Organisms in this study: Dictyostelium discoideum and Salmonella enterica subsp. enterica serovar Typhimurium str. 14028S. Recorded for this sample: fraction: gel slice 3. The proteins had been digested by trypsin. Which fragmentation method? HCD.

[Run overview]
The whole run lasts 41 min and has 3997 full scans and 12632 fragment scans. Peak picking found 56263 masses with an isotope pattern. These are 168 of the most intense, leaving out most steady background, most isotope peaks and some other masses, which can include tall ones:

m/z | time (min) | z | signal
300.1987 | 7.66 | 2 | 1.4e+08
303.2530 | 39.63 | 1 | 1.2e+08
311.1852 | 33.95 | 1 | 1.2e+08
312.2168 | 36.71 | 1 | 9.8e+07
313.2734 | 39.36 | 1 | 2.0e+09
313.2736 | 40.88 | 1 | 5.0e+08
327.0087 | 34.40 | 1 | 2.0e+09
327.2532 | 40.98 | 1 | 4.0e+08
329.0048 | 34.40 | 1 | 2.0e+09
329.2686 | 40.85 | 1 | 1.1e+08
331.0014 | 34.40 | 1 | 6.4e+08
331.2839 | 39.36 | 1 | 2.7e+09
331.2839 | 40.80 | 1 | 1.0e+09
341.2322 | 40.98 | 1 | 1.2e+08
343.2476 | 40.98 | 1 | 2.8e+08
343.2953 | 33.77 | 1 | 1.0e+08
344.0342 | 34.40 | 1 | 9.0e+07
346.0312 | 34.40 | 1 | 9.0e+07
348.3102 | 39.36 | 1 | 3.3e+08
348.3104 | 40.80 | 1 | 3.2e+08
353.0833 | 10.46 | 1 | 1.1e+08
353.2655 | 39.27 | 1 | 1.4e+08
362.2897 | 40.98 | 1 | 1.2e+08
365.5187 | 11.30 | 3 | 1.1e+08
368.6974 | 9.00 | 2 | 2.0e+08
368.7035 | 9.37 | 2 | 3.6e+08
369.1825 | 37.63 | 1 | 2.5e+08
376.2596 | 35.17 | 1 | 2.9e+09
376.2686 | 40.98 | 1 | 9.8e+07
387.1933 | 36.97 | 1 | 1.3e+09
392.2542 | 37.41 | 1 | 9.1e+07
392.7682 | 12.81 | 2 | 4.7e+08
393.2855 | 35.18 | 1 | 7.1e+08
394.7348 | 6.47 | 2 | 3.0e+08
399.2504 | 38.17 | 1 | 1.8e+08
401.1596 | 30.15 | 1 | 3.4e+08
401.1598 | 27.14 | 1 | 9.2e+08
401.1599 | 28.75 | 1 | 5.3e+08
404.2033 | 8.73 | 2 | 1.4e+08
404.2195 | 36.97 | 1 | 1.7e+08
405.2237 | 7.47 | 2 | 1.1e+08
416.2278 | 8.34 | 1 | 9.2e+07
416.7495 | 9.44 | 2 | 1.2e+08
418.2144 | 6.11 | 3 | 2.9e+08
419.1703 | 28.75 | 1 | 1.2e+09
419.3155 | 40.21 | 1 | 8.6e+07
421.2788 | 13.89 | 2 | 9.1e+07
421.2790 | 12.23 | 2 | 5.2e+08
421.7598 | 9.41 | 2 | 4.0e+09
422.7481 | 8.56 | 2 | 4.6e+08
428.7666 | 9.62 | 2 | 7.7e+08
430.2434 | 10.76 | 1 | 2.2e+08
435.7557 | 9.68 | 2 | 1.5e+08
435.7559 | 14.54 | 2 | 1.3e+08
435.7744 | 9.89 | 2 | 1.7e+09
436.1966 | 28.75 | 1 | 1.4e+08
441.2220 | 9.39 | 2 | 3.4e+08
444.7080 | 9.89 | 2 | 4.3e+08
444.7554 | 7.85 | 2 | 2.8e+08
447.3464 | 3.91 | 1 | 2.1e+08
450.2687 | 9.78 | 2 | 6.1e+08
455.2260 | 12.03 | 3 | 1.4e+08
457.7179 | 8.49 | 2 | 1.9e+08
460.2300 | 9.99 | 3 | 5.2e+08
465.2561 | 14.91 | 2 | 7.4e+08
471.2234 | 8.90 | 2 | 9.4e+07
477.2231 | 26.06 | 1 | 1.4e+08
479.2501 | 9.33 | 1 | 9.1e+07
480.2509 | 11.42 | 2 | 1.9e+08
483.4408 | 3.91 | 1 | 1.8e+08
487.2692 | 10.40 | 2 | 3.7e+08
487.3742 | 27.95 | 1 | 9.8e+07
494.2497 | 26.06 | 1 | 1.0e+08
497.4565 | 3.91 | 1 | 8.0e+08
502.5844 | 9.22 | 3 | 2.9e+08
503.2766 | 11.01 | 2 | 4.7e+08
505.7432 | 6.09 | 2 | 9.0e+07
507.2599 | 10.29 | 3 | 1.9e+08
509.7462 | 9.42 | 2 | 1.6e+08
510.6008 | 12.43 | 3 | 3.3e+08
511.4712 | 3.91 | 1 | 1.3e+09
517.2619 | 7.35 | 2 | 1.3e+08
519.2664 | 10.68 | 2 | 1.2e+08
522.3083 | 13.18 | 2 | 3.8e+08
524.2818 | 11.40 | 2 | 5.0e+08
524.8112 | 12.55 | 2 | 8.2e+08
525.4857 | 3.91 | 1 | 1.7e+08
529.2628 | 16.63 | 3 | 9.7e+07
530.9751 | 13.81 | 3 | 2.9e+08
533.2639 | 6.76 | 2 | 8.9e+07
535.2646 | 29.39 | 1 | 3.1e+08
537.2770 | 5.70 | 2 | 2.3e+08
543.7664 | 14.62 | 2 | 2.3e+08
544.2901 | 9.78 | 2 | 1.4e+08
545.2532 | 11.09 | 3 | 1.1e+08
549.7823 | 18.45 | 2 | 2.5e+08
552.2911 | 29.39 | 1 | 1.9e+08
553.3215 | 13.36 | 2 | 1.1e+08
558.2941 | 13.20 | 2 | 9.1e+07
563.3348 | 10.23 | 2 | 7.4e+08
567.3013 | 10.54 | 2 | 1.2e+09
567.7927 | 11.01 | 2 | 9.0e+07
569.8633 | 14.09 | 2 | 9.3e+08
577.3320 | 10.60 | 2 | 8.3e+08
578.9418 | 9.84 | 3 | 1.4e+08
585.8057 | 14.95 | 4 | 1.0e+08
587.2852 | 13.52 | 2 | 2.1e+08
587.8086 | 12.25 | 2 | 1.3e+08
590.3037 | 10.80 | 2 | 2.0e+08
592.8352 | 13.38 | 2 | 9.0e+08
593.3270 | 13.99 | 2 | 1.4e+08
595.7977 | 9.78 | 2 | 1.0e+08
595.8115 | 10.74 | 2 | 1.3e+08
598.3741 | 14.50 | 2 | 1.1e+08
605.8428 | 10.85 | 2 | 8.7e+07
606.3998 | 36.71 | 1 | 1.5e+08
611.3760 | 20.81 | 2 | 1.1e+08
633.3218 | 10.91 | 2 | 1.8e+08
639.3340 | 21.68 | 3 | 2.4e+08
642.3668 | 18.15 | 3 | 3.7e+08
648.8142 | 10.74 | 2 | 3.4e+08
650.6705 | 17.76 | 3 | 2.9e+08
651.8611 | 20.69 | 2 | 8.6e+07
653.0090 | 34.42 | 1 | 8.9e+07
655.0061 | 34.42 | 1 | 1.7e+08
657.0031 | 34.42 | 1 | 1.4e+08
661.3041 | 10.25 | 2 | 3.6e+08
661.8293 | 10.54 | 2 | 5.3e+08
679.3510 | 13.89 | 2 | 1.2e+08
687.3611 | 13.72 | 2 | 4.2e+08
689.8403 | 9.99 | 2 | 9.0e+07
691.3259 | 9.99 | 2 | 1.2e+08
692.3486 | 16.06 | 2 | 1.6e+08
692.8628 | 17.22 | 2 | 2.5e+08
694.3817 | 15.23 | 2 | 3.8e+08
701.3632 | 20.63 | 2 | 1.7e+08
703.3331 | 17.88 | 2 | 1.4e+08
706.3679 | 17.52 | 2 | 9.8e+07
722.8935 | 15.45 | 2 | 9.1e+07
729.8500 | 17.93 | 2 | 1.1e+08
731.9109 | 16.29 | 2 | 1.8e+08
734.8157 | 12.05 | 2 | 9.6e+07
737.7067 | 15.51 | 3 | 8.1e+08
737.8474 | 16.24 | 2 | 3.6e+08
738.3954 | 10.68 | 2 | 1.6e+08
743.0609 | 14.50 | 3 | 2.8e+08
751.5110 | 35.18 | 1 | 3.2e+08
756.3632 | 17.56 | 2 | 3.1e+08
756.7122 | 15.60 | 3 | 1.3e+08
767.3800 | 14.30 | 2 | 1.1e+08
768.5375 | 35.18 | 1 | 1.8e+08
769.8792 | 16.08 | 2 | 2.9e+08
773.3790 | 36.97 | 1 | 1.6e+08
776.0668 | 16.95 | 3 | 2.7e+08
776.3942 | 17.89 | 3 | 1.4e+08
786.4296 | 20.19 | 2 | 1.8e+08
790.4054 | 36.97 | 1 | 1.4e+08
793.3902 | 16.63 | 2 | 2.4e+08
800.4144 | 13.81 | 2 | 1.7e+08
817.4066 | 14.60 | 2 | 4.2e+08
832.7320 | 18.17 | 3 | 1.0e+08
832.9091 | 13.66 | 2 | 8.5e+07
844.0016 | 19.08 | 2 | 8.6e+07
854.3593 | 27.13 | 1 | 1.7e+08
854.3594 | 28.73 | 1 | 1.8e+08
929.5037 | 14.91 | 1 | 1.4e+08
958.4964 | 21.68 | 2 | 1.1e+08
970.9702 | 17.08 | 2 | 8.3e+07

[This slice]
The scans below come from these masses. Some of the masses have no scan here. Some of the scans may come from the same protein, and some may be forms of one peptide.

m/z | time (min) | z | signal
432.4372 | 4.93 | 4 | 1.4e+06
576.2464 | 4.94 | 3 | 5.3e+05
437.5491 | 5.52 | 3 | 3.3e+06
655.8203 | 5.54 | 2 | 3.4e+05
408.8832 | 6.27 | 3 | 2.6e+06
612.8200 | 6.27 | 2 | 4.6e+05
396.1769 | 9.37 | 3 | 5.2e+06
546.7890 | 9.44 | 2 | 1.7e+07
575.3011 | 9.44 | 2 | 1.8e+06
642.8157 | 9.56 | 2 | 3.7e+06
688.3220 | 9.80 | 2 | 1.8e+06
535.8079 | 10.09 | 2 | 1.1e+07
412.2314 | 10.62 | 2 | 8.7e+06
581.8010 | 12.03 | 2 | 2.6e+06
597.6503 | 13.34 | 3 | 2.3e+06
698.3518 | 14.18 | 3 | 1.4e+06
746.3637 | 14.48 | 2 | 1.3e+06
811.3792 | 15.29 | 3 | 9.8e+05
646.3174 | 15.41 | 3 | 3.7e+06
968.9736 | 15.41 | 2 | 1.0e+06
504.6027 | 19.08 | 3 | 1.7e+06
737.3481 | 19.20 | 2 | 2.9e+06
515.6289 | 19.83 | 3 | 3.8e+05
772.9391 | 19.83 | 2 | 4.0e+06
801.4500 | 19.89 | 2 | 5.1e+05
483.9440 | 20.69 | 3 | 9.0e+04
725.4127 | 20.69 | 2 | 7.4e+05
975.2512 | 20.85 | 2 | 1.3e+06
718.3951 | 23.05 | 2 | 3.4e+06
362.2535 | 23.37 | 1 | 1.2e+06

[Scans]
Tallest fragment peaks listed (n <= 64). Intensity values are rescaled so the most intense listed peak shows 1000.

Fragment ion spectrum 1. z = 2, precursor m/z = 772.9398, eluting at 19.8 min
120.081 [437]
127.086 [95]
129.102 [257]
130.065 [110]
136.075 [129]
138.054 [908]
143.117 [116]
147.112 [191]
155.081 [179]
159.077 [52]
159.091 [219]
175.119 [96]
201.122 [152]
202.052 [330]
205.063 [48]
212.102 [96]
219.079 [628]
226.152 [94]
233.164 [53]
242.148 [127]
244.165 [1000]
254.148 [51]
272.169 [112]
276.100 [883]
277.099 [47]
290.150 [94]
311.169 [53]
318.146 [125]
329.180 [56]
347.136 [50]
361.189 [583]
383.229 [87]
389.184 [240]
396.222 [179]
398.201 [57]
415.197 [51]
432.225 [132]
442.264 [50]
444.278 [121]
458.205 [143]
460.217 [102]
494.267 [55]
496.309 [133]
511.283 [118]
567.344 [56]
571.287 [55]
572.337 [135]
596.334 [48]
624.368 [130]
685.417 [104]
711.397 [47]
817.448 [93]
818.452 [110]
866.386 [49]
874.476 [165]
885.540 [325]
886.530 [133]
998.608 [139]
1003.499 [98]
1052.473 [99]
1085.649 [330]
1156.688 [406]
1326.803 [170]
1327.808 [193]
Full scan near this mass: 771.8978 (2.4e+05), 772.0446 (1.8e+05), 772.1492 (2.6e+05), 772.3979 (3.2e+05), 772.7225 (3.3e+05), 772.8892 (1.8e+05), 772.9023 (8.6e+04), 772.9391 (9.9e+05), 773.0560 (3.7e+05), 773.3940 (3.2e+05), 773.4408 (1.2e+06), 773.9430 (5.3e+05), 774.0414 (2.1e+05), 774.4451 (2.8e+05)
Annotation: y1-H2O = 129.102 | y1 = 147.112 | b2-CH4SO = 155.081 | internal AS = 159.077 | internal SL = 201.122 | internal M(+15.99)G = 205.063 | b3-CH4SO = 212.102 | b2 = 219.079 | y2-H2O = 226.152 | internal LQ = 242.148 | y2 = 244.165 | b3 = 276.100 | internal SLQ-H2O = 311.169 | internal M(+15.99)GL = 318.146 | internal SLQ = 329.180 | a4 = 361.189 | b4 = 389.184 | b5-CH4SO = 396.222 | a5 = 432.225 | internal LSLQ = 442.264 | y4 = 444.278 | b5 = 460.217 | y5 = 572.337 | b7-CH4SO = 596.334 | y6 = 685.417 | y8 = 885.540 | y9 = 998.608 | y10 = 1085.649 | y11 = 1156.688 | y13 = 1326.803 | y13 isotope = 1327.808
Proposed peptide: AM(+15.99)GLASLLSLQSIPK
Assignment confidence: 0.99
Protein: Eukaryotic translation initiation factor 3 subunit A (eif3A, Q86B20)

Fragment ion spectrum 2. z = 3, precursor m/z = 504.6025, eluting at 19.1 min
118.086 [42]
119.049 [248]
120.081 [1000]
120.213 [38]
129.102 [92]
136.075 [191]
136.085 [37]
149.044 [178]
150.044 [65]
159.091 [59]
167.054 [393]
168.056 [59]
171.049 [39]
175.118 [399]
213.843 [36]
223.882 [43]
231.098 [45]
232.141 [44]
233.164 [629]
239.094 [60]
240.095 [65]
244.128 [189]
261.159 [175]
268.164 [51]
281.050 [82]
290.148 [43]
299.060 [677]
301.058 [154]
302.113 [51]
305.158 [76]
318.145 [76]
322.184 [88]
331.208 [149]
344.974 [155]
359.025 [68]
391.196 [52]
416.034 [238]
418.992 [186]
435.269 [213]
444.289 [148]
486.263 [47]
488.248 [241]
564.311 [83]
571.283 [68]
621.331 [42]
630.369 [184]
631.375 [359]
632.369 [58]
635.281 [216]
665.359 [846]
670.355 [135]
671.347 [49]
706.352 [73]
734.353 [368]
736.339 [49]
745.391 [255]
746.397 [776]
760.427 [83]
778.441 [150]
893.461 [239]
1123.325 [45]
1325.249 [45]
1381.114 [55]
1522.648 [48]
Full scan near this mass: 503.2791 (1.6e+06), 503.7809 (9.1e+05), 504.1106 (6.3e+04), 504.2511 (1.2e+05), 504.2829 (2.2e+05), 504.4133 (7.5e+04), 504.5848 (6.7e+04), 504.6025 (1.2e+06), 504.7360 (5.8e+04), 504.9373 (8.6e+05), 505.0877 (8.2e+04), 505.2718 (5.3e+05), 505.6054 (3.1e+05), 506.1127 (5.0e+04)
Annotation: F immonium = 120.081 | y1 = 175.118 | y2-NH3 = 305.158 | b5^2+ = 318.145 | y2 = 322.184 | y3 = 435.269 | b4 = 488.248 | y4 = 564.311 | b5-CH4SO = 571.283 | b5 = 635.281 | y5 = 665.359 | b6-CH4SO = 670.355 | a6 = 706.352 | b6 = 734.353 | y6-H2O = 760.427 | y6 = 778.441
Proposed peptide: KPDFM(+15.99)VLTELFR
Assignment confidence: 0.99
Protein: Eukaryotic translation initiation factor 3 subunit A (eif3A, Q86B20)
Another precursor seems to contribute: LFDWIVGR/2 at m/z 503.28, with y2 = 232.141 | b2 = 261.159 | y3 = 331.208 | y4 = 444.289 | y5 = 630.369 | y6 = 745.391

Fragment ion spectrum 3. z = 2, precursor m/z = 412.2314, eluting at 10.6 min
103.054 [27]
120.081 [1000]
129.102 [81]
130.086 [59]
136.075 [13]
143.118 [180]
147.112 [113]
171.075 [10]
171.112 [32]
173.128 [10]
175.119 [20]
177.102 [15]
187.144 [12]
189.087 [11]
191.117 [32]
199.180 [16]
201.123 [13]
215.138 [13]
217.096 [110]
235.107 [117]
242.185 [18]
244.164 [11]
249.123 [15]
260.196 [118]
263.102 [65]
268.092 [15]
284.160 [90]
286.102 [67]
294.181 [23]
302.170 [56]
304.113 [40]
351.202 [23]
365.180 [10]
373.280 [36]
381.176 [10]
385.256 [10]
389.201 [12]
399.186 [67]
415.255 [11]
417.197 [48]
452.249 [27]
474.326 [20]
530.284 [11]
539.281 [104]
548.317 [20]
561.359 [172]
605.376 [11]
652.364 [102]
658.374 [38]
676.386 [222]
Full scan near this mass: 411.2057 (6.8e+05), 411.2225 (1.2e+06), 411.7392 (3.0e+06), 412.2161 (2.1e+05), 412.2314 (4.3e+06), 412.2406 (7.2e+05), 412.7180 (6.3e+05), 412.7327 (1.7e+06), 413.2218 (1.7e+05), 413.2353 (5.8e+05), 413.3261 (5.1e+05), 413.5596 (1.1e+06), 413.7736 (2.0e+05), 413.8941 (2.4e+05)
Annotation: F immonium = 120.081 | y1-H2O = 129.102 | y1-NH3 = 130.086 | y1 = 147.112 | internal ST-H2O = 171.075 | internal TL-CO = 187.144 | internal ST = 189.087 | internal TL = 215.138 | a2 = 235.107 | y2-H2O = 242.185 | y2 = 260.196 | b2 = 263.102 | internal STL-H2O = 284.160 | internal DST-H2O = 286.102 | internal STL = 302.170 | internal DST = 304.113 | y3 = 373.280 | internal STLL = 415.255 | internal DSTL = 417.197 | y4 = 474.326 | y5 = 561.359 | y6-H2O = 658.374 | y6 = 676.386
Proposed peptide: FDSTLLK
Assignment confidence: 0.95
Protein: Eukaryotic translation initiation factor 3 subunit A (eif3A, Q86B20)

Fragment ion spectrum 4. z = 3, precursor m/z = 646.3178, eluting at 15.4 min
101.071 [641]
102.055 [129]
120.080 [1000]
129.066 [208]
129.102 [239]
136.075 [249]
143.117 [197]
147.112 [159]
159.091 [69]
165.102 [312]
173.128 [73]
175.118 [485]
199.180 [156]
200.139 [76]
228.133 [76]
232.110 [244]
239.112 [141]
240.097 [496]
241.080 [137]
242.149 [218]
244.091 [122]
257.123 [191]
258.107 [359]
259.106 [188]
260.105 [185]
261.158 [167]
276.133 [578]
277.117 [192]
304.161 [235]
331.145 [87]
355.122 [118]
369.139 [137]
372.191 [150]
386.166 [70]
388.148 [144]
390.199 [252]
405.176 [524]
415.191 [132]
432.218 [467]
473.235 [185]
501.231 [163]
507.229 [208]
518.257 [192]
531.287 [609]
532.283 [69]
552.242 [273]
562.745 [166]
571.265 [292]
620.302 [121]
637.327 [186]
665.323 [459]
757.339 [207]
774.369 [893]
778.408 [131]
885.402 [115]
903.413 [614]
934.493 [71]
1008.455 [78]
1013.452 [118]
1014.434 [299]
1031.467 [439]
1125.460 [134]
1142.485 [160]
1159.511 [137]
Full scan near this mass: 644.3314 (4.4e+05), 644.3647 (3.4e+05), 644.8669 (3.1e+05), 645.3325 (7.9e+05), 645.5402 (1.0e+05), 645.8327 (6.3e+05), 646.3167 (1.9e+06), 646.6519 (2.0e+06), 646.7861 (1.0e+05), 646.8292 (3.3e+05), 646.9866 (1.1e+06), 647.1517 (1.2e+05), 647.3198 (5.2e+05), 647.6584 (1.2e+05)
Annotation: Q immonium = 101.071 | E immonium = 102.055 | F immonium = 120.080 | y1 = 175.118 | internal VQ-CO = 200.139 | internal VQ = 228.133 | internal QE-H2O = 240.097 | internal IQ = 242.149 | internal QD = 244.091 | internal QQ = 257.123 | internal QE = 258.107 | b2-NH3 = 259.106 | internal FL = 261.158 | b2 = 276.133 | internal EF = 277.117 | y2 = 304.161 | internal EFL-H2O = 372.191 | internal QQE = 386.166 | b3-NH3 = 388.148 | internal EFL = 390.199 | b3 = 405.176 | y3-NH3 = 415.191 | y3 = 432.218 | y8-H2O^2+ = 507.229 | internal QEFL = 518.257 | y4 = 531.287 | b4 = 552.242 | y9-H2O^2+ = 571.265 | a5 = 637.327 | b5 = 665.323 | y6-NH3 = 757.339 | y6 = 774.369 | b6 = 778.408 | y7-H2O = 885.402 | y7 = 903.413 | y8-H2O = 1013.452 | y8-NH3 = 1014.434 | y8 = 1031.467
Proposed peptide: FQEFLIQQEQDVQER
Assignment confidence: 0.99
Protein: Eukaryotic translation initiation factor 3 subunit A (eif3A, Q86B20)

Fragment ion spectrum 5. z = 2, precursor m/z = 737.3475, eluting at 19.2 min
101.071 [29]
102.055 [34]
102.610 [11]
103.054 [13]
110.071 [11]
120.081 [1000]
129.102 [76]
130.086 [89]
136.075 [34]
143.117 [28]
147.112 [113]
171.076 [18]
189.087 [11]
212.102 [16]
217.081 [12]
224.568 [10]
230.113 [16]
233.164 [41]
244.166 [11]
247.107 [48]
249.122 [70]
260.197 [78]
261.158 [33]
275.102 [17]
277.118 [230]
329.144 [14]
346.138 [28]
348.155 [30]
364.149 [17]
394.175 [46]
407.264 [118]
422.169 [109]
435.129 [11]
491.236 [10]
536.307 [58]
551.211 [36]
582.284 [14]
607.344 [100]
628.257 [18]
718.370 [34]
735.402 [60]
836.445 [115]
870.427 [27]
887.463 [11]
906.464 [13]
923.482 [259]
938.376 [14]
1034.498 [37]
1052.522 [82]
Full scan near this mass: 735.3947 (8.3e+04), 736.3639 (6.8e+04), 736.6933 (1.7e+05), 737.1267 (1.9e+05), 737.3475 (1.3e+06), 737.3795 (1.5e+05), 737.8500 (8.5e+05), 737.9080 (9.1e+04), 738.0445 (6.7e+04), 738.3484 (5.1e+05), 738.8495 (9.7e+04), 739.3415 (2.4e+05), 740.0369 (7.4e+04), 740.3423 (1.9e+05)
Annotation: Q immonium = 101.071 | E immonium = 102.055 | F immonium = 120.081 | y1-H2O = 129.102 | y1-NH3 = 130.086 | Y immonium = 136.075 | y1 = 147.112 | internal ST-H2O = 171.076 | internal ST = 189.087 | internal TQ-H2O = 212.102 | internal ES = 217.081 | internal TQ = 230.113 | internal FL-CO = 233.164 | a2 = 247.107 | internal FE-CO = 249.122 | y2 = 260.197 | internal FL = 261.158 | b2 = 275.102 | internal FE = 277.118 | internal QAE = 329.144 | internal FES-H2O = 346.138 | internal AEF = 348.155 | internal FES = 364.149 | a3 = 394.175 | y3 = 407.264 | b3 = 422.169 | y4 = 536.307 | b4 = 551.211 | y5 = 607.344 | y6-NH3 = 718.370 | y6 = 735.402 | y7 = 836.445 | y8 = 923.482 | y9 = 1052.522
Proposed peptide: (-17.03)-QYFESTQAEFLK
Assignment confidence: 0.99
Protein: Eukaryotic translation initiation factor 3 subunit A (eif3A, Q86B20)

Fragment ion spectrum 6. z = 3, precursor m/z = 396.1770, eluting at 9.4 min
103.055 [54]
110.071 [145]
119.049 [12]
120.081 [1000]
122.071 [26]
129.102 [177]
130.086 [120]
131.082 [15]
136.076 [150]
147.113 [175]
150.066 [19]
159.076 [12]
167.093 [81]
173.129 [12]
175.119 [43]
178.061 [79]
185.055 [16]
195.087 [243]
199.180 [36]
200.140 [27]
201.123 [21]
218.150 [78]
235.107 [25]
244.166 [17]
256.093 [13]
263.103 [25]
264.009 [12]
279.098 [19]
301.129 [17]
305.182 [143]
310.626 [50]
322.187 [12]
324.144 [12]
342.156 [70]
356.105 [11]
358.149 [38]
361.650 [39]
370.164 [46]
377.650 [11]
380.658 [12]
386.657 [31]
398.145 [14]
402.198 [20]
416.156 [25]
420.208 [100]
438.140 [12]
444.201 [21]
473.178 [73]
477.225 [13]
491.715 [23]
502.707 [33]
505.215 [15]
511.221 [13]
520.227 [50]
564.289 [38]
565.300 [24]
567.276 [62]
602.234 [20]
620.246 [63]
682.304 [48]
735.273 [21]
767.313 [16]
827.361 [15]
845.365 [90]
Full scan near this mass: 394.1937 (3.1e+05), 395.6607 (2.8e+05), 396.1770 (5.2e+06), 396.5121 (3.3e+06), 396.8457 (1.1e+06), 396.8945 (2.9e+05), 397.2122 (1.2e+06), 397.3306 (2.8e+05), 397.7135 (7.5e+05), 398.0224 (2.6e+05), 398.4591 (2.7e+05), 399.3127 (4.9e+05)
Annotation: H immonium = 110.071 | F immonium = 120.081 | y1-H2O = 129.102 | y1-NH3 = 130.086 | internal SA-CO = 131.082 | Y immonium = 136.076 | y1 = 147.113 | internal SA = 159.076 | internal GH-CO = 167.093 | internal GH = 195.087 | y2-H2O = 200.140 | y2-NH3 = 201.123 | y2 = 218.150 | internal DF-CO = 235.107 | internal DF = 263.103 | internal YD = 279.098 | internal HY = 301.129 | y3 = 305.182 | b5^2+ = 310.626 | b3-H2O = 324.144 | b3 = 342.156 | internal GHY = 358.149 | y4-H2O = 402.198 | internal HYD = 416.156 | y4 = 420.208 | internal GHYD = 473.178 | a4 = 477.225 | y8^2+ = 491.715 | b4 = 505.215 | y9-H2O^2+ = 511.221 | y9^2+ = 520.227 | y5 = 567.276 | b5-H2O = 602.234 | b5 = 620.246 | y6 = 682.304 | b6 = 767.313 | y7-H2O = 827.361 | y7 = 845.365
Proposed peptide: FGHYDFDSAK
Assignment confidence: 0.99
Protein: Eukaryotic translation initiation factor 3 subunit A (eif3A, Q86B20)

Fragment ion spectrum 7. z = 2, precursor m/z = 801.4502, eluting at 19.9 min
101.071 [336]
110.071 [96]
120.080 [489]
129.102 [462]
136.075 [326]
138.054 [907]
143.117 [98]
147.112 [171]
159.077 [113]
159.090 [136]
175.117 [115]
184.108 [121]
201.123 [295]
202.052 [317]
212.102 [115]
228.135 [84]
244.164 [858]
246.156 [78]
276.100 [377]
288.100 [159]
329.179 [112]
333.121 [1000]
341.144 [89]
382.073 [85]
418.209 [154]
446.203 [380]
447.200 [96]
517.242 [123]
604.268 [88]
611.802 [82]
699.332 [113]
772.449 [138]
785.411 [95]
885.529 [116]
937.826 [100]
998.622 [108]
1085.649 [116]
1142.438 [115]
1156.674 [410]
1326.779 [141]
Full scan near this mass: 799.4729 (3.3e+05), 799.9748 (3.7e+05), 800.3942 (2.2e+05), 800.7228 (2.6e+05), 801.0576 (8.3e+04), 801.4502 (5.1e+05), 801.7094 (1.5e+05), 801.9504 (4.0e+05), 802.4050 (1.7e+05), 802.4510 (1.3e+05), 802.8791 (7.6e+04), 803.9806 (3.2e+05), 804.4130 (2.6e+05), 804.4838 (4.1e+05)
Against scan 1, this peptide measures about 57.02 Da heavier. Shared peaks include that scan's y1, y2, y8, y9, y10, y11 and y13. Moved by the same mass: scan 1's b2 to 276.100, b3 to 333.121, b4 to 446.203, b5 to 517.242.
Annotation: a1 = 101.071 | y1-H2O = 129.102 | y1 = 147.112 | internal AS = 159.077 | internal SL = 201.123 | b2-CH4SO = 212.102 | y2 = 244.164 | b2 = 276.100 | internal SLQ = 329.179 | b3 = 333.121 | a4 = 418.209 | b4 = 446.203 | b5 = 517.242 | b6 = 604.268 | b7-H2O = 699.332 | y7 = 772.449 | y8 = 885.529 | y9 = 998.622 | y10 = 1085.649 | y11 = 1156.674 | y13 = 1326.779
Proposed peptide: (+57.02)-AM(+15.99)GLASLLSLQSIPK
Assignment confidence: 0.90
Protein: Eukaryotic translation initiation factor 3 subunit A (eif3A, Q86B20)

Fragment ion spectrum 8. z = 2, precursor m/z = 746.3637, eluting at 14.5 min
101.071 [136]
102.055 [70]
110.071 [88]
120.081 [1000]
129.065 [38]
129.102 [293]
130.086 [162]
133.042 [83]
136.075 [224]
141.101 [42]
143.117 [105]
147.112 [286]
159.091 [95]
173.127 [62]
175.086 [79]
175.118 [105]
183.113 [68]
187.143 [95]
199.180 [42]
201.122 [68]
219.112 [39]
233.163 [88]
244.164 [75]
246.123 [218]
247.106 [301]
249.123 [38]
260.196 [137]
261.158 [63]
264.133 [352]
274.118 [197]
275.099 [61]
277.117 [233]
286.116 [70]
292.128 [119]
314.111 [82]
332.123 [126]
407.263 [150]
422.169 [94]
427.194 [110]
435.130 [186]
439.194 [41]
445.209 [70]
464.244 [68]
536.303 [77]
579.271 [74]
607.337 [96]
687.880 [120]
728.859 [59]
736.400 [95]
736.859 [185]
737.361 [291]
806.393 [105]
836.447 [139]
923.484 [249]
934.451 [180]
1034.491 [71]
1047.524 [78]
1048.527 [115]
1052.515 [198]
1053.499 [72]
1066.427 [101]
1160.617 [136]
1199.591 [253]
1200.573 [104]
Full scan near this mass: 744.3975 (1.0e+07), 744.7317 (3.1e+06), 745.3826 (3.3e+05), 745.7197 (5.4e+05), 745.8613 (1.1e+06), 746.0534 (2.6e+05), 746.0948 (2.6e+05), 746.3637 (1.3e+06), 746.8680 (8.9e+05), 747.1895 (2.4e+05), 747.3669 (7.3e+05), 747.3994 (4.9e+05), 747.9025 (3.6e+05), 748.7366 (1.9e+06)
Annotation: a1 = 101.071 | E immonium = 102.055 | F immonium = 120.081 | y1-H2O = 129.102 | y1-NH3 = 130.086 | Y immonium = 136.075 | y1 = 147.112 | internal FL-CO = 233.163 | internal FE-CO = 249.123 | y2 = 260.196 | internal FL = 261.158 | a2 = 264.133 | b2-H2O = 274.118 | b2-NH3 = 275.099 | internal FE = 277.117 | b2 = 292.128 | y3 = 407.263 | b3-NH3 = 422.169 | b3 = 439.194 | y4 = 536.303 | y5 = 607.337 | precursor-H2O^2+ = 736.859 | precursor-H2O^2+ isotope = 737.361 | y7 = 836.447 | y8 = 923.484 | y9 = 1052.515 | b9-H2O = 1066.427 | y10 = 1199.591
Proposed peptide: QYFESTQAEFLK isolated at M+1
Assignment confidence: 0.99
Protein: Eukaryotic translation initiation factor 3 subunit A (eif3A, Q86B20)

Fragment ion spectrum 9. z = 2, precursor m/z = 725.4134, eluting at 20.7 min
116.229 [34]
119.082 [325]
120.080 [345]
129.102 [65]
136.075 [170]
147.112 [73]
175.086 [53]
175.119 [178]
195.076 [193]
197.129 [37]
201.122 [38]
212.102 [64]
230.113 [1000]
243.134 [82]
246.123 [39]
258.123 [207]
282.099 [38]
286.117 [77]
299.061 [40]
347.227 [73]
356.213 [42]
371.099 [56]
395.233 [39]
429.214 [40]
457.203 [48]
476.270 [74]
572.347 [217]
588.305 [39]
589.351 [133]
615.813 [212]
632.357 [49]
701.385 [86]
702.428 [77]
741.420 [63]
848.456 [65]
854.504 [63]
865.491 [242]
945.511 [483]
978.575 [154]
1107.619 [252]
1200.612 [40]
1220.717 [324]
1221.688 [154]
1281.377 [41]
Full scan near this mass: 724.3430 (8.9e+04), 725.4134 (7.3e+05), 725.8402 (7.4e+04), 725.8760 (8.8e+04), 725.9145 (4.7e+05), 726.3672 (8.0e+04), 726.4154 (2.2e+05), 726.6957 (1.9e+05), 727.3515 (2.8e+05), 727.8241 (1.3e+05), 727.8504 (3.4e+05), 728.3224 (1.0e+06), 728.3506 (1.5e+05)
Annotation: y1-H2O = 129.102 | Y immonium = 136.075 | y1 = 147.112 | internal SI = 201.122 | b2-H2O = 212.102 | b2 = 230.113 | internal IE = 243.134 | y3 = 347.227 | internal IEL = 356.213 | y4 = 476.270 | y5 = 589.351 | y6 = 702.428 | y7-NH3 = 848.456 | y7 = 865.491 | y8 = 978.575 | y9 = 1107.619 | y10 = 1220.717
Proposed peptide: TQIELYLLESIK
Assignment confidence: 0.99
Protein: Eukaryotic translation initiation factor 3 subunit A (eif3A, Q86B20)

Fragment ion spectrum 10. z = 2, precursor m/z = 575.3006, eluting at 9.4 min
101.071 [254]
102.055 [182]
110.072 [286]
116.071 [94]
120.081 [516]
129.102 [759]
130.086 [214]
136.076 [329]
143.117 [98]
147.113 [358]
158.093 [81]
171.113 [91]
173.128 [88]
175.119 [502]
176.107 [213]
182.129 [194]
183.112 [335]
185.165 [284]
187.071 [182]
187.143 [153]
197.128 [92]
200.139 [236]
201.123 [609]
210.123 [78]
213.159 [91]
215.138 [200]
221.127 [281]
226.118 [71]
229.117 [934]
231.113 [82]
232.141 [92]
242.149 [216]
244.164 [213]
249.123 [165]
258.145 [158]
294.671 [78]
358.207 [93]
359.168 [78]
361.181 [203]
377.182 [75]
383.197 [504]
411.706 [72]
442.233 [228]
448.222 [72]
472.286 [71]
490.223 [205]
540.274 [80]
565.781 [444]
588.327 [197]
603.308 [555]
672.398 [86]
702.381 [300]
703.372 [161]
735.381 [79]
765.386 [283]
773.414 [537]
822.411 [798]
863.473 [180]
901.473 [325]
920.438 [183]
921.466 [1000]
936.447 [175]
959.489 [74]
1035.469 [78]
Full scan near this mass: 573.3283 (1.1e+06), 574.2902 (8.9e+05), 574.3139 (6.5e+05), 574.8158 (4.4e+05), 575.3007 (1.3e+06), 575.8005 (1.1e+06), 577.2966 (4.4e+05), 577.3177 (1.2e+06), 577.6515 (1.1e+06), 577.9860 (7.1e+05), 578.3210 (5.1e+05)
Annotation: Q immonium = 101.071 | E immonium = 102.055 | F immonium = 120.081 | y1-NH3 = 158.093 | y1 = 175.119 | a2 = 221.127 | b2-H2O = 231.113 | b2 = 249.123 | b3-H2O = 359.168 | y2 = 361.181 | b3 = 377.182 | y7-H2O^2+ = 442.233 | b4 = 448.222 | y3 = 490.223 | y4 = 603.308 | y5 = 702.381 | y6 = 773.414 | y7 = 901.473
Proposed peptide: FTQAVIEE(+57.02)R
Assignment confidence: 0.70
Protein: Eukaryotic translation initiation factor 3 subunit A (eif3A, Q86B20), if the peptide is right

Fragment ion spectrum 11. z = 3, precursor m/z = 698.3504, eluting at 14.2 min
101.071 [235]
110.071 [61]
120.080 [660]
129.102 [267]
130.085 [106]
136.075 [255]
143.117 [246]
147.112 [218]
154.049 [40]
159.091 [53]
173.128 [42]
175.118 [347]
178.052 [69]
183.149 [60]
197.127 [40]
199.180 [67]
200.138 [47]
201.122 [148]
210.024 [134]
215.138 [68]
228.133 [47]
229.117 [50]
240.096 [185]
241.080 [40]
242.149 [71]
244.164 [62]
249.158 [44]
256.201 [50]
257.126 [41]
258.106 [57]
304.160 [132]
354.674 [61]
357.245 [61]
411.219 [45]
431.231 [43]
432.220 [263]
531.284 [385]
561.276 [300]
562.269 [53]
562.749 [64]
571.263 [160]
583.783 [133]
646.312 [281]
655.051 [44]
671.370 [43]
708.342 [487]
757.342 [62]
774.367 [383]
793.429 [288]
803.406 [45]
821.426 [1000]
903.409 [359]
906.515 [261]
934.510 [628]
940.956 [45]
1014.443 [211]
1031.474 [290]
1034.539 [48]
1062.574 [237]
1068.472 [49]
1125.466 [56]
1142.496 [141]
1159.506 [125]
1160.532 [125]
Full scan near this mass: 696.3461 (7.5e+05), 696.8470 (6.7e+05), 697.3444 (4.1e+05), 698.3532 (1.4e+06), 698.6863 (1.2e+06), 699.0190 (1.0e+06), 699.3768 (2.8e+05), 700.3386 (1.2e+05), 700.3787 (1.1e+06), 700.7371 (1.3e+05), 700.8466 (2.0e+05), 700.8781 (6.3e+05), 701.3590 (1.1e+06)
Compared with scan 4, this peptide measures about 156.10 Da heavier. Shared peaks include that scan's y1, y2, y3, y4, y6, y7 and y8. Moved by the same mass: that scan's b3 to 561.276 (b4 here), b4 to 708.342 (b5 here), b5 to 821.426 (b6 here), b6 to 934.510 (b7 here).
Annotation: Q immonium = 101.071 | F immonium = 120.080 | y1 = 175.118 | internal VQ-CO = 200.138 | internal VQ = 228.133 | internal QE-H2O = 240.096 | internal IQ = 242.149 | internal QQ = 257.126 | internal QE = 258.106 | y2 = 304.160 | b5^2+ = 354.674 | b6^2+ = 411.219 | y3 = 432.220 | y4 = 531.284 | b4 = 561.276 | y9-H2O^2+ = 571.263 | y5 = 646.312 | b5 = 708.342 | y6-NH3 = 757.342 | y6 = 774.367 | a6 = 793.429 | b6-H2O = 803.406 | b6 = 821.426 | y7 = 903.409 | a7 = 906.515 | b7 = 934.510 | y8-NH3 = 1014.443 | y8 = 1031.474 | b8 = 1062.574 | y9-NH3 = 1142.496
Proposed peptide: RFQEFLIQQEQDVQER
Assignment confidence: 0.99
Protein: Eukaryotic translation initiation factor 3 subunit A (eif3A, Q86B20)

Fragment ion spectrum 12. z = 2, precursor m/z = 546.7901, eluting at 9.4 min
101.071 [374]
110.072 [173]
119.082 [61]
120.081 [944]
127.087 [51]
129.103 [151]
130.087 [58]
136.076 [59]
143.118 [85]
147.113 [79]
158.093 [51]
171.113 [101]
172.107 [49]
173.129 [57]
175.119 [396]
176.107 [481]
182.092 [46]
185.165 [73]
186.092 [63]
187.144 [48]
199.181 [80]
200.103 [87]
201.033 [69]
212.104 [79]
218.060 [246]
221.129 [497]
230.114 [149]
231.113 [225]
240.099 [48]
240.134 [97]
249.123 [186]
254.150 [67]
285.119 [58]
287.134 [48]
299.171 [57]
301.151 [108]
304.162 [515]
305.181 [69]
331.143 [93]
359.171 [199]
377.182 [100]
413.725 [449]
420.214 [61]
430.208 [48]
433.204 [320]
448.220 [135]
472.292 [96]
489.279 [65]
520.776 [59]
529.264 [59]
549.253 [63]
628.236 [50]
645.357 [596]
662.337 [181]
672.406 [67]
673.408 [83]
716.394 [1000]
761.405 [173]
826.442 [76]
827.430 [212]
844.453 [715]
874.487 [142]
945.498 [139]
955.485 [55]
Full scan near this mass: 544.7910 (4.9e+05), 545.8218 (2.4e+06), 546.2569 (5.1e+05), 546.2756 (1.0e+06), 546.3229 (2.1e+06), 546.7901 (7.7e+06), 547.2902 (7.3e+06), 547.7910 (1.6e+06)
Annotation: Q immonium = 101.071 | F immonium = 120.081 | internal AV-CO = 143.118 | y1-NH3 = 158.093 | internal AV = 171.113 | internal QA-CO = 172.107 | y1 = 175.119 | internal QA = 200.103 | internal TQ-H2O = 212.104 | a2 = 221.129 | internal TQ = 230.114 | b2-H2O = 231.113 | b2 = 249.123 | y2-NH3 = 287.134 | internal QAV = 299.171 | internal TQA = 301.151 | y2 = 304.162 | b3-H2O = 359.171 | b3 = 377.182 | y7-H2O^2+ = 413.725 | b4-H2O = 430.208 | y3 = 433.204 | b4 = 448.220 | y4-NH3 = 529.264 | y5 = 645.357 | y6 = 716.394 | y7-H2O = 826.442 | y7-NH3 = 827.430 | y7 = 844.453 | y8 = 945.498
Proposed peptide: FTQAVIEER
Assignment confidence: 0.99
Protein: Eukaryotic translation initiation factor 3 subunit A (eif3A, Q86B20)

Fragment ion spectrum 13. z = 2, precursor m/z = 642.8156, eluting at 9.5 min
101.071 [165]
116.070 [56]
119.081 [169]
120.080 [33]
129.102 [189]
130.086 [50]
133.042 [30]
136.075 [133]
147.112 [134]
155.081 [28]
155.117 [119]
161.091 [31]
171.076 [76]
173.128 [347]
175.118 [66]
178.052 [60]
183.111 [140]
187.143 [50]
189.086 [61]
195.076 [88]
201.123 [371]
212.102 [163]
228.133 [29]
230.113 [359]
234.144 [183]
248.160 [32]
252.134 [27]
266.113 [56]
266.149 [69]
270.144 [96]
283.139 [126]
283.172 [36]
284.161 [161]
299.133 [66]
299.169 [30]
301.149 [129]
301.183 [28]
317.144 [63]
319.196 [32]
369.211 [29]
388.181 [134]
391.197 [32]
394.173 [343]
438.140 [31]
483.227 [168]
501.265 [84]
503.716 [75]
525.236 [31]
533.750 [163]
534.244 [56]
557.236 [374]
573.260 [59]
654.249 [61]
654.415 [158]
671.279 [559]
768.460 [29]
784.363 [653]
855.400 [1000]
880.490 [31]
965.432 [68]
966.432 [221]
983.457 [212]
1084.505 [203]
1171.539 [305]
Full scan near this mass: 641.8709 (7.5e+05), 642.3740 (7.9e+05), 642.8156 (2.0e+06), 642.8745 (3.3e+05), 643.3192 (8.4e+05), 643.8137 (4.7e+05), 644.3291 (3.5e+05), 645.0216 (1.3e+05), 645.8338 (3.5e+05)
Annotation: Q immonium = 101.071 | y1-H2O = 129.102 | y1-NH3 = 130.086 | C(cam) immonium = 133.042 | Y immonium = 136.075 | y1 = 147.112 | internal ST-CO = 161.091 | internal ST-H2O = 171.076 | a2 = 173.128 | b2-H2O = 183.111 | internal ST = 189.086 | b2 = 201.123 | internal TQ-H2O = 212.102 | internal LN = 228.133 | internal TQ = 230.113 | y2 = 234.144 | internal TQA-H2O = 283.139 | b3-H2O = 284.161 | internal STQ-H2O = 299.133 | internal ALN = 299.169 | internal TQA = 301.149 | internal STQ = 317.144 | internal STQA = 388.181 | internal LNY = 391.197 | y3 = 394.173 | internal NYC(+57.02) = 438.140 | y8-H2O^2+ = 483.227 | b5 = 501.265 | y9-H2O^2+ = 533.750 | y9-NH3^2+ = 534.244 | y4 = 557.236 | y5-NH3 = 654.249 | y5 = 671.279 | y6 = 784.363 | y7 = 855.400 | y8-NH3 = 966.432 | y8 = 983.457 | y9 = 1084.505 | y10 = 1171.539
Proposed peptide: ISTQALNYC(+57.02)SK
Assignment confidence: 0.99
Protein: Eukaryotic translation initiation factor 3 subunit A (eif3A, Q86B20)

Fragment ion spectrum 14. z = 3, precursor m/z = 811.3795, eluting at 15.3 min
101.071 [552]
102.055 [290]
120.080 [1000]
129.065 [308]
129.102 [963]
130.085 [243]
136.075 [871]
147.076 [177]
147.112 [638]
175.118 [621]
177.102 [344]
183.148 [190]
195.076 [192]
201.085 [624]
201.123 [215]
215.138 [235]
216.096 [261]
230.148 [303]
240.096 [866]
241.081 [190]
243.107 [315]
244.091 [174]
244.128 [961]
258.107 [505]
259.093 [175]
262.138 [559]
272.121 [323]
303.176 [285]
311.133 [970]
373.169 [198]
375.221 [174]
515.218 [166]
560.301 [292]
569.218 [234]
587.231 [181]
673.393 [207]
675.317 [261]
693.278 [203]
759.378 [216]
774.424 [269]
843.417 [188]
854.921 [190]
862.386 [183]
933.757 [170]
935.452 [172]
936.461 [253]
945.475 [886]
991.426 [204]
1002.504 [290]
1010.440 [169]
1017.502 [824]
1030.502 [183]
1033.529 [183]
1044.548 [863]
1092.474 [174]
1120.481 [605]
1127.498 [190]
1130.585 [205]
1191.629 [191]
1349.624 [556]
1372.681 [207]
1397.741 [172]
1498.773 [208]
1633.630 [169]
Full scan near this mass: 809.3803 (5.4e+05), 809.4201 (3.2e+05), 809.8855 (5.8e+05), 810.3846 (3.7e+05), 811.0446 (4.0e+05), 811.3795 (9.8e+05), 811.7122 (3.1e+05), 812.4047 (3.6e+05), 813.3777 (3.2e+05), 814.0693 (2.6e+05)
Annotation: Q immonium = 101.071 | a1 = 102.055 | y1-H2O = 129.102 | y1-NH3 = 130.085 | y1 = 147.112 | b2-H2O = 240.096 | b2-NH3 = 241.081 | y2-H2O = 244.128 | b2 = 258.107 | y2 = 262.138 | b3-H2O = 311.133 | y3 = 375.221 | y5 = 560.301 | b5-H2O = 569.218 | b5 = 587.231 | y6 = 673.393 | y7 = 774.424 | y9 = 1017.502 | y10 = 1130.585 | y12 = 1372.681
Proposed peptide: EQAEEESQQNQLDQTINAIDK isolated at M+1
Assignment confidence: 0.99
Protein: Eukaryotic translation initiation factor 3 subunit A (eif3A, Q86B20)

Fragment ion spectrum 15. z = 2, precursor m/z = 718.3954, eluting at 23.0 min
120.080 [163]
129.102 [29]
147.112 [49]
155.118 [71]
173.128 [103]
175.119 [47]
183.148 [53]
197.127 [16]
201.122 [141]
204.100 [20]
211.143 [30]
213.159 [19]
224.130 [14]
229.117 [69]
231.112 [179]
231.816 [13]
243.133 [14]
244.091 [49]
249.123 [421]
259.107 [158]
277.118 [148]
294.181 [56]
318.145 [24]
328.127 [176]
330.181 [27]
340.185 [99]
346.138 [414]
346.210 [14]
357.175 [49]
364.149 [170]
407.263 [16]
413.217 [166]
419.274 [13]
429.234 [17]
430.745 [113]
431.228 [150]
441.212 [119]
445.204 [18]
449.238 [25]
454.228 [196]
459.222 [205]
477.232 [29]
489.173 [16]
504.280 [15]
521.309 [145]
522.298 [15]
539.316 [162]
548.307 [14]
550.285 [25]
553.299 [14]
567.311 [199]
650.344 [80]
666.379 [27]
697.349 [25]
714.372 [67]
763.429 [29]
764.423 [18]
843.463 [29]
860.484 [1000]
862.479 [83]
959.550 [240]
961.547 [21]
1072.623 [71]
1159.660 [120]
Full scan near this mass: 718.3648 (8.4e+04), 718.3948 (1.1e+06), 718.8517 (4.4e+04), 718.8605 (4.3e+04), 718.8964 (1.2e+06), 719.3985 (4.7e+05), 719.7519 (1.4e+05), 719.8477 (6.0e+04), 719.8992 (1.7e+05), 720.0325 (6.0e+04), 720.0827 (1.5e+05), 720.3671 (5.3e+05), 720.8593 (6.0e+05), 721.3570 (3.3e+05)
Annotation: F immonium = 120.080 | y1-H2O = 129.102 | y1 = 147.112 | internal SI-CO = 173.128 | internal PL-CO = 183.148 | internal VP = 197.127 | internal SI = 201.122 | internal PL = 211.143 | internal IV = 213.159 | internal LE = 243.133 | internal EN = 244.091 | a2 = 249.123 | b2-H2O = 259.107 | b2 = 277.118 | y2 = 294.181 | internal PLE = 340.185 | b3-H2O = 346.138 | internal LEN = 357.175 | b3 = 364.149 | y3 = 407.263 | y7^2+ = 430.745 | a4 = 449.238 | internal PLEN = 454.228 | b4-H2O = 459.222 | b4 = 477.232 | y4-NH3 = 504.280 | y4 = 521.309 | internal PLENI = 567.311 | y5 = 650.344 | y6 = 763.429 | y7-NH3 = 843.463 | y7 = 860.484 | y8 = 959.550 | y9 = 1072.623 | y10 = 1159.660
Proposed peptide: EFSIVPLENIFK
Assignment confidence: 0.99
Protein: Eukaryotic translation initiation factor 3 subunit A (eif3A, Q86B20)

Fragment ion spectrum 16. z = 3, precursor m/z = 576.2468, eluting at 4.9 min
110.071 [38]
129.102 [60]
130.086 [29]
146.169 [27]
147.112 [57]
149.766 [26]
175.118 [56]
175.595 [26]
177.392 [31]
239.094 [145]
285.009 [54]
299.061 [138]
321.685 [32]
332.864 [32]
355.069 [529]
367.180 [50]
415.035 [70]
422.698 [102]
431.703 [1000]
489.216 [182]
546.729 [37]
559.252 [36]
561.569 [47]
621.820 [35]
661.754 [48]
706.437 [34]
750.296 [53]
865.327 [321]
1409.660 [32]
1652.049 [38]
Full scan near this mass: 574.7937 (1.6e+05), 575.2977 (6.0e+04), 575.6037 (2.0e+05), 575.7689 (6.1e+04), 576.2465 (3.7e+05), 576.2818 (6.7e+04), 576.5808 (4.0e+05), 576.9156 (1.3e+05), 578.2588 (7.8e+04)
Annotation: y1 = 175.118 | y6^2+ = 367.180 | y7-H2O^2+ = 422.698 | y7^2+ = 431.703 | y8^2+ = 489.216 | y9^2+ = 546.729 | y11^2+ = 661.754 | b6 = 750.296 | b7 = 865.327
Proposed peptide: TFRDDDDEREESGR
Assignment confidence: 0.90
Protein: Eukaryotic translation initiation factor 3 subunit A (eif3A, Q86B20)

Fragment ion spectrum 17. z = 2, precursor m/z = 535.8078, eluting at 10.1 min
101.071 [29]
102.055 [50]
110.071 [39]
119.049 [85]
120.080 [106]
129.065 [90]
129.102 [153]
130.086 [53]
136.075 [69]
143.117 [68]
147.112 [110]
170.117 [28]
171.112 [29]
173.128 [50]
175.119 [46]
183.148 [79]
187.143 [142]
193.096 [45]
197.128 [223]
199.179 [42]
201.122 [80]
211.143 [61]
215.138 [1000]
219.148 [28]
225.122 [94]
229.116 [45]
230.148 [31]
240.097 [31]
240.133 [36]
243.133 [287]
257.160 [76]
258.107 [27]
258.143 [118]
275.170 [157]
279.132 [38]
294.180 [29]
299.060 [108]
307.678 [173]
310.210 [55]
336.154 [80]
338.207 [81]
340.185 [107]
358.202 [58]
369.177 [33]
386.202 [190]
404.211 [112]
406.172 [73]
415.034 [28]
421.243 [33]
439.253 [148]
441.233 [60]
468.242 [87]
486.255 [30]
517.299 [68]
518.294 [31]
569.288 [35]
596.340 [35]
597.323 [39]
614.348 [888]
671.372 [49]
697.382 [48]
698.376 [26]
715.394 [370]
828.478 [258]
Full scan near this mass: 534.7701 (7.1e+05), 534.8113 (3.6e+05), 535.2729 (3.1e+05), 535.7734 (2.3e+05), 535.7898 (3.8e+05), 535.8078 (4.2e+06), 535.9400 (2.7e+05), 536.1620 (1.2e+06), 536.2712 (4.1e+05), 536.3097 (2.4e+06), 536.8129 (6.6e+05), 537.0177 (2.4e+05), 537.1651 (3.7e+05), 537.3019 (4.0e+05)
Annotation: Q immonium = 101.071 | a1 = 102.055 | y1-H2O = 129.102 | y1-NH3 = 130.086 | y1 = 147.112 | internal PI-CO = 183.148 | internal PI = 211.143 | a2 = 215.138 | b2-H2O = 225.122 | internal EQ-H2O = 240.097 | b2 = 243.133 | y2-H2O = 257.160 | internal EQ = 258.107 | y2-NH3 = 258.143 | y2 = 275.170 | y5^2+ = 307.678 | b3-H2O = 338.207 | internal PIE = 340.185 | y6^2+ = 358.202 | y3-H2O = 386.202 | y3 = 404.211 | b4-H2O = 439.253 | internal TPIE = 441.233 | internal PIEQ = 468.242 | y4 = 517.299 | y5-H2O = 596.340 | y5-NH3 = 597.323 | y5 = 614.348 | y6-H2O = 697.382 | y6 = 715.394 | y7 = 828.478
Proposed peptide: EIITPIEQK
Assignment confidence: 0.99
Protein: Eukaryotic translation initiation factor 3 subunit A (eif3A, Q86B20)

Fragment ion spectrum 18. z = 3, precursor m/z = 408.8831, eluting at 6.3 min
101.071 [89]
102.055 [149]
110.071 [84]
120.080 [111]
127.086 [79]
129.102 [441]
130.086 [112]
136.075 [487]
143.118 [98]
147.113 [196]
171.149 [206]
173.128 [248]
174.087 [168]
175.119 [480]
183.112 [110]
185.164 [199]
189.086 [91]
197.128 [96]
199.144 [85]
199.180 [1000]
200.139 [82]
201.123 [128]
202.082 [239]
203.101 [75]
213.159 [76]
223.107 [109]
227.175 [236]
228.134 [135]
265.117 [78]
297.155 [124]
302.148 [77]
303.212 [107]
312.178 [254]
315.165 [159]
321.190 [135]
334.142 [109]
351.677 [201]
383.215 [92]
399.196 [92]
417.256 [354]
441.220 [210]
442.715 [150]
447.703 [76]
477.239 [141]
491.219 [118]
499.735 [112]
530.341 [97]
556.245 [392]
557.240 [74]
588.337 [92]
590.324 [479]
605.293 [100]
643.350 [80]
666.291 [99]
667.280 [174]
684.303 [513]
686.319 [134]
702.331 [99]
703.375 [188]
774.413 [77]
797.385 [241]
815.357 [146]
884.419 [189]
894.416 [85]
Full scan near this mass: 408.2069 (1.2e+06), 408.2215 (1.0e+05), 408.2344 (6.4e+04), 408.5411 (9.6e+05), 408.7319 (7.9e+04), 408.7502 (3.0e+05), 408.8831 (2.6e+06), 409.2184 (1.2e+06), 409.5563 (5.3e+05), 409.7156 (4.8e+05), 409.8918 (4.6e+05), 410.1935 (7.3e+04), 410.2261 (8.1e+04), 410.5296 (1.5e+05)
Annotation: Q immonium = 101.071 | E immonium = 102.055 | H immonium = 110.071 | y1 = 175.119 | a2 = 199.180 | b2 = 227.175 | internal INS-H2O = 297.155 | y2 = 312.178 | internal INS = 315.165 | y5-NH3^2+ = 334.142 | y6^2+ = 399.196 | y3 = 441.220 | y7^2+ = 442.715 | y8-NH3^2+ = 491.219 | y8^2+ = 499.735 | y4 = 556.245 | y5-H2O = 666.291 | y5-NH3 = 667.280 | y5 = 684.303 | y6 = 797.385 | y7 = 884.419
Proposed peptide: IINSLQDEHR
Assignment confidence: 0.99
Protein: Eukaryotic translation initiation factor 3 subunit A (eif3A, Q86B20)

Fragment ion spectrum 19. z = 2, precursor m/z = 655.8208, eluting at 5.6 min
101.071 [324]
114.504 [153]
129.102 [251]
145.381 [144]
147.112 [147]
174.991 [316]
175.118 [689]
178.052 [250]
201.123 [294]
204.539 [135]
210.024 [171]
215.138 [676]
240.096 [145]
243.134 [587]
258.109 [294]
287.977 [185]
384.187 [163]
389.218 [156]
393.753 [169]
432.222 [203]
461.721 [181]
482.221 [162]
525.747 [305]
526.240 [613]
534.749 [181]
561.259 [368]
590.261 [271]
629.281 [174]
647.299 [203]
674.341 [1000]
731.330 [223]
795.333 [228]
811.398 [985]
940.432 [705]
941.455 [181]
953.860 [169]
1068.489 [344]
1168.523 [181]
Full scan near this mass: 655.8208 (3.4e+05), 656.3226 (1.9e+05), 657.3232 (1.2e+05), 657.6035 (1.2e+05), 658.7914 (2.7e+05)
Annotation: Q immonium = 101.071 | y1 = 175.118 | a2 = 215.138 | internal EQ-H2O = 240.096 | b2 = 243.134 | internal EQ = 258.109 | y3 = 432.222 | y7-H2O^2+ = 461.721 | b4-H2O = 482.221 | y8-H2O^2+ = 525.747 | y8-NH3^2+ = 526.240 | y8^2+ = 534.749 | y4 = 561.259 | y9-H2O^2+ = 590.261 | precursor-NH3^2+ = 647.299 | y5 = 674.341 | y6 = 811.398 | y7 = 940.432 | y8 = 1068.489
Proposed peptide: LEQEHLEQER
Assignment confidence: 0.99
Protein: Eukaryotic translation initiation factor 3 subunit A (eif3A, Q86B20)

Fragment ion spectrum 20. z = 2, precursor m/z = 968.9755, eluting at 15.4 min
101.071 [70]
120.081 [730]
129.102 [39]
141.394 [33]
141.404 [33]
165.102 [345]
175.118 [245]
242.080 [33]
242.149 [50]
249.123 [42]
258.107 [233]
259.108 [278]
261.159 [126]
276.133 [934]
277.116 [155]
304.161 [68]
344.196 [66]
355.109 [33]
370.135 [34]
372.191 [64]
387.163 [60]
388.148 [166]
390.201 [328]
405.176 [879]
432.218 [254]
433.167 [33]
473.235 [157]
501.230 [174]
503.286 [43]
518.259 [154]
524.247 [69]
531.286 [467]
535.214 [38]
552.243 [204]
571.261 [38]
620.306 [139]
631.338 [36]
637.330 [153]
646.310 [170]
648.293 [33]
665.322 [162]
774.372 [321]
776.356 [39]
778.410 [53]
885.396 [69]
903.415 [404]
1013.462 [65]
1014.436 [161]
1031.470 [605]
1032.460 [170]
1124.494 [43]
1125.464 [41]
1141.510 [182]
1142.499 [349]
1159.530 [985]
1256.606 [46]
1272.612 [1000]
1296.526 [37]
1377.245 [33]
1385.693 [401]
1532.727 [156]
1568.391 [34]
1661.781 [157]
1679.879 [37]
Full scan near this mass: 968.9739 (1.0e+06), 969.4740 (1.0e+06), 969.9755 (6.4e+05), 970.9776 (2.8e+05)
Same neutral mass as scan 4, at another charge and at about the same time. Shared peaks include that scan's b6, y1, y2, y3, y4, y6, y7 and y8.
Annotation: Q immonium = 101.071 | F immonium = 120.081 | y1 = 175.118 | internal IQ = 242.149 | internal EF-CO = 249.123 | internal QE = 258.107 | b2-NH3 = 259.108 | internal FL = 261.159 | b2 = 276.133 | internal EF = 277.116 | y2 = 304.161 | internal EFL-H2O = 372.191 | b3-H2O = 387.163 | b3-NH3 = 388.148 | internal EFL = 390.201 | b3 = 405.176 | y3 = 432.218 | internal EFLI = 503.286 | internal QEFL = 518.259 | a4 = 524.247 | y4 = 531.286 | b4-NH3 = 535.214 | b4 = 552.243 | y9-H2O^2+ = 571.261 | a5 = 637.330 | y5 = 646.310 | b5-NH3 = 648.293 | b5 = 665.322 | y6 = 774.372 | b6 = 778.410 | y7-H2O = 885.396 | y7 = 903.415 | y8-H2O = 1013.462 | y8-NH3 = 1014.436 | y8 = 1031.470 | y9-H2O = 1141.510 | y9-NH3 = 1142.499 | y9 = 1159.530 | y10 = 1272.612 | y11 = 1385.693
Proposed peptide: FQEFLIQQEQDVQER
Assignment confidence: 0.99
Protein: Eukaryotic translation initiation factor 3 subunit A (eif3A, Q86B20)

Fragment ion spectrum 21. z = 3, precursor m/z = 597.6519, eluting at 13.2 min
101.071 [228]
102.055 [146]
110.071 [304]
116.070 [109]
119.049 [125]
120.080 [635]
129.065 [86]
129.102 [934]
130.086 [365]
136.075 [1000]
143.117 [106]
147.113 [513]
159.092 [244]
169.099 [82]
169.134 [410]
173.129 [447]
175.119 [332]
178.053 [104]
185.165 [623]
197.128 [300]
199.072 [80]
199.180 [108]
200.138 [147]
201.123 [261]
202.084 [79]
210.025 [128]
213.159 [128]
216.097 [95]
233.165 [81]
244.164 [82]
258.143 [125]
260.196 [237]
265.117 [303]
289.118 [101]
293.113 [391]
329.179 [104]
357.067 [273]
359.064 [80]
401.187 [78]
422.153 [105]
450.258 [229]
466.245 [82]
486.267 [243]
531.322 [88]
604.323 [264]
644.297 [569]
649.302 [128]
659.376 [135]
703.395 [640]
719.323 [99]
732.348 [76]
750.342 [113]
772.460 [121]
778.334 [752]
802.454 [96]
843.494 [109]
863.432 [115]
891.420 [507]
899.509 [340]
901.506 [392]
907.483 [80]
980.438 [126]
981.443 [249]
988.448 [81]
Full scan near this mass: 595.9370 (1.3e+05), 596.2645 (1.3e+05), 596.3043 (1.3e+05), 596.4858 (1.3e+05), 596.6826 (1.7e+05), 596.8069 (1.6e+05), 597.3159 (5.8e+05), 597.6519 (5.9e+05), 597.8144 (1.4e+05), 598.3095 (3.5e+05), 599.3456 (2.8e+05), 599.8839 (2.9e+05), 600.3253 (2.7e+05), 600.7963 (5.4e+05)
Annotation: Q immonium = 101.071 | E immonium = 102.055 | y1-H2O = 129.102 | y1-NH3 = 130.086 | Y immonium = 136.075 | y1 = 147.113 | y2-NH3 = 258.143 | internal SLQ = 329.179 | y8^2+ = 450.258 | y5 = 604.323 | b5 = 649.302 | y6 = 703.395 | a6 = 750.342 | b6 = 778.334 | y7 = 802.454 | b7 = 891.420 | y8 = 899.509
Proposed peptide: AYREEELPVVESLQK isolated at M+1
Assignment confidence: 0.99
Protein: Eukaryotic translation initiation factor 3 subunit A (eif3A, Q86B20)

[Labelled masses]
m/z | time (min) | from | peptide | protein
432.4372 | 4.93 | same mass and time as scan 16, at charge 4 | TFRDDDDEREESGR | eif3A
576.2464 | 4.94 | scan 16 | TFRDDDDEREESGR | eif3A
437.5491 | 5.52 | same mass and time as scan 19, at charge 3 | LEQEHLEQER | eif3A
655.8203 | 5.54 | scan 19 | LEQEHLEQER | eif3A
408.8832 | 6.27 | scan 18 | IINSLQDEHR | eif3A
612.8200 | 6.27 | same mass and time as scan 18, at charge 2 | IINSLQDEHR | eif3A
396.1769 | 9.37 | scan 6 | FGHYDFDSAK | eif3A
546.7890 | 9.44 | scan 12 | FTQAVIEER | eif3A
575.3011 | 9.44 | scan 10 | FTQAVIEE(+57.02)R (uncertain) | eif3A, if the peptide is right
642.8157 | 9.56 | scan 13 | ISTQALNYC(+57.02)SK | eif3A
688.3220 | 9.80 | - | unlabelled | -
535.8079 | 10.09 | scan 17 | EIITPIEQK | eif3A
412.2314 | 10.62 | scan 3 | FDSTLLK | eif3A
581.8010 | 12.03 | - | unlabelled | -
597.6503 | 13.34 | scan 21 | AYREEELPVVESLQK isolated at M+1 | eif3A
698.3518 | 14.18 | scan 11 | RFQEFLIQQEQDVQER | eif3A
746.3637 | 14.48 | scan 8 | QYFESTQAEFLK isolated at M+1 | eif3A
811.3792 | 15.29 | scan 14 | EQAEEESQQNQLDQTINAIDK isolated at M+1 | eif3A
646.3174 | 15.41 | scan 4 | FQEFLIQQEQDVQER | eif3A
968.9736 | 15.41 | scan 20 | FQEFLIQQEQDVQER | eif3A
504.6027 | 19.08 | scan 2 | KPDFM(+15.99)VLTELFR | eif3A
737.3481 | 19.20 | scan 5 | (-17.03)-QYFESTQAEFLK | eif3A
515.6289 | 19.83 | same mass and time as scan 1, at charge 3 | AM(+15.99)GLASLLSLQSIPK | eif3A
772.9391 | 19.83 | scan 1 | AM(+15.99)GLASLLSLQSIPK | eif3A
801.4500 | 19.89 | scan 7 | (+57.02)-AM(+15.99)GLASLLSLQSIPK | eif3A
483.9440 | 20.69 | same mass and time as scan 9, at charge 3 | TQIELYLLESIK | eif3A
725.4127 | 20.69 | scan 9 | TQIELYLLESIK | eif3A
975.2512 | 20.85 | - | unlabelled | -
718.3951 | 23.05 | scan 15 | EFSIVPLENIFK | eif3A
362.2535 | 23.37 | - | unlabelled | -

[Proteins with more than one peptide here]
- Scans 1, 2, 3, 4, 5, 6, 7, 8, 9, 11, 12, 13, 14, 15, 16, 17, 18, 19, 20 and 21: 17 peptides of Eukaryotic translation initiation factor 3 subunit A (eif3A, Q86B20). These scans cover residues 84-104, 172-189, 193-204, 343-357, 450-461, 478-487, 526-535, 591-611, 633-647, 655-666, 692-700, 714-729, 755-764 and 782-795 of its 1030 residues. Scan 10 may belong here too.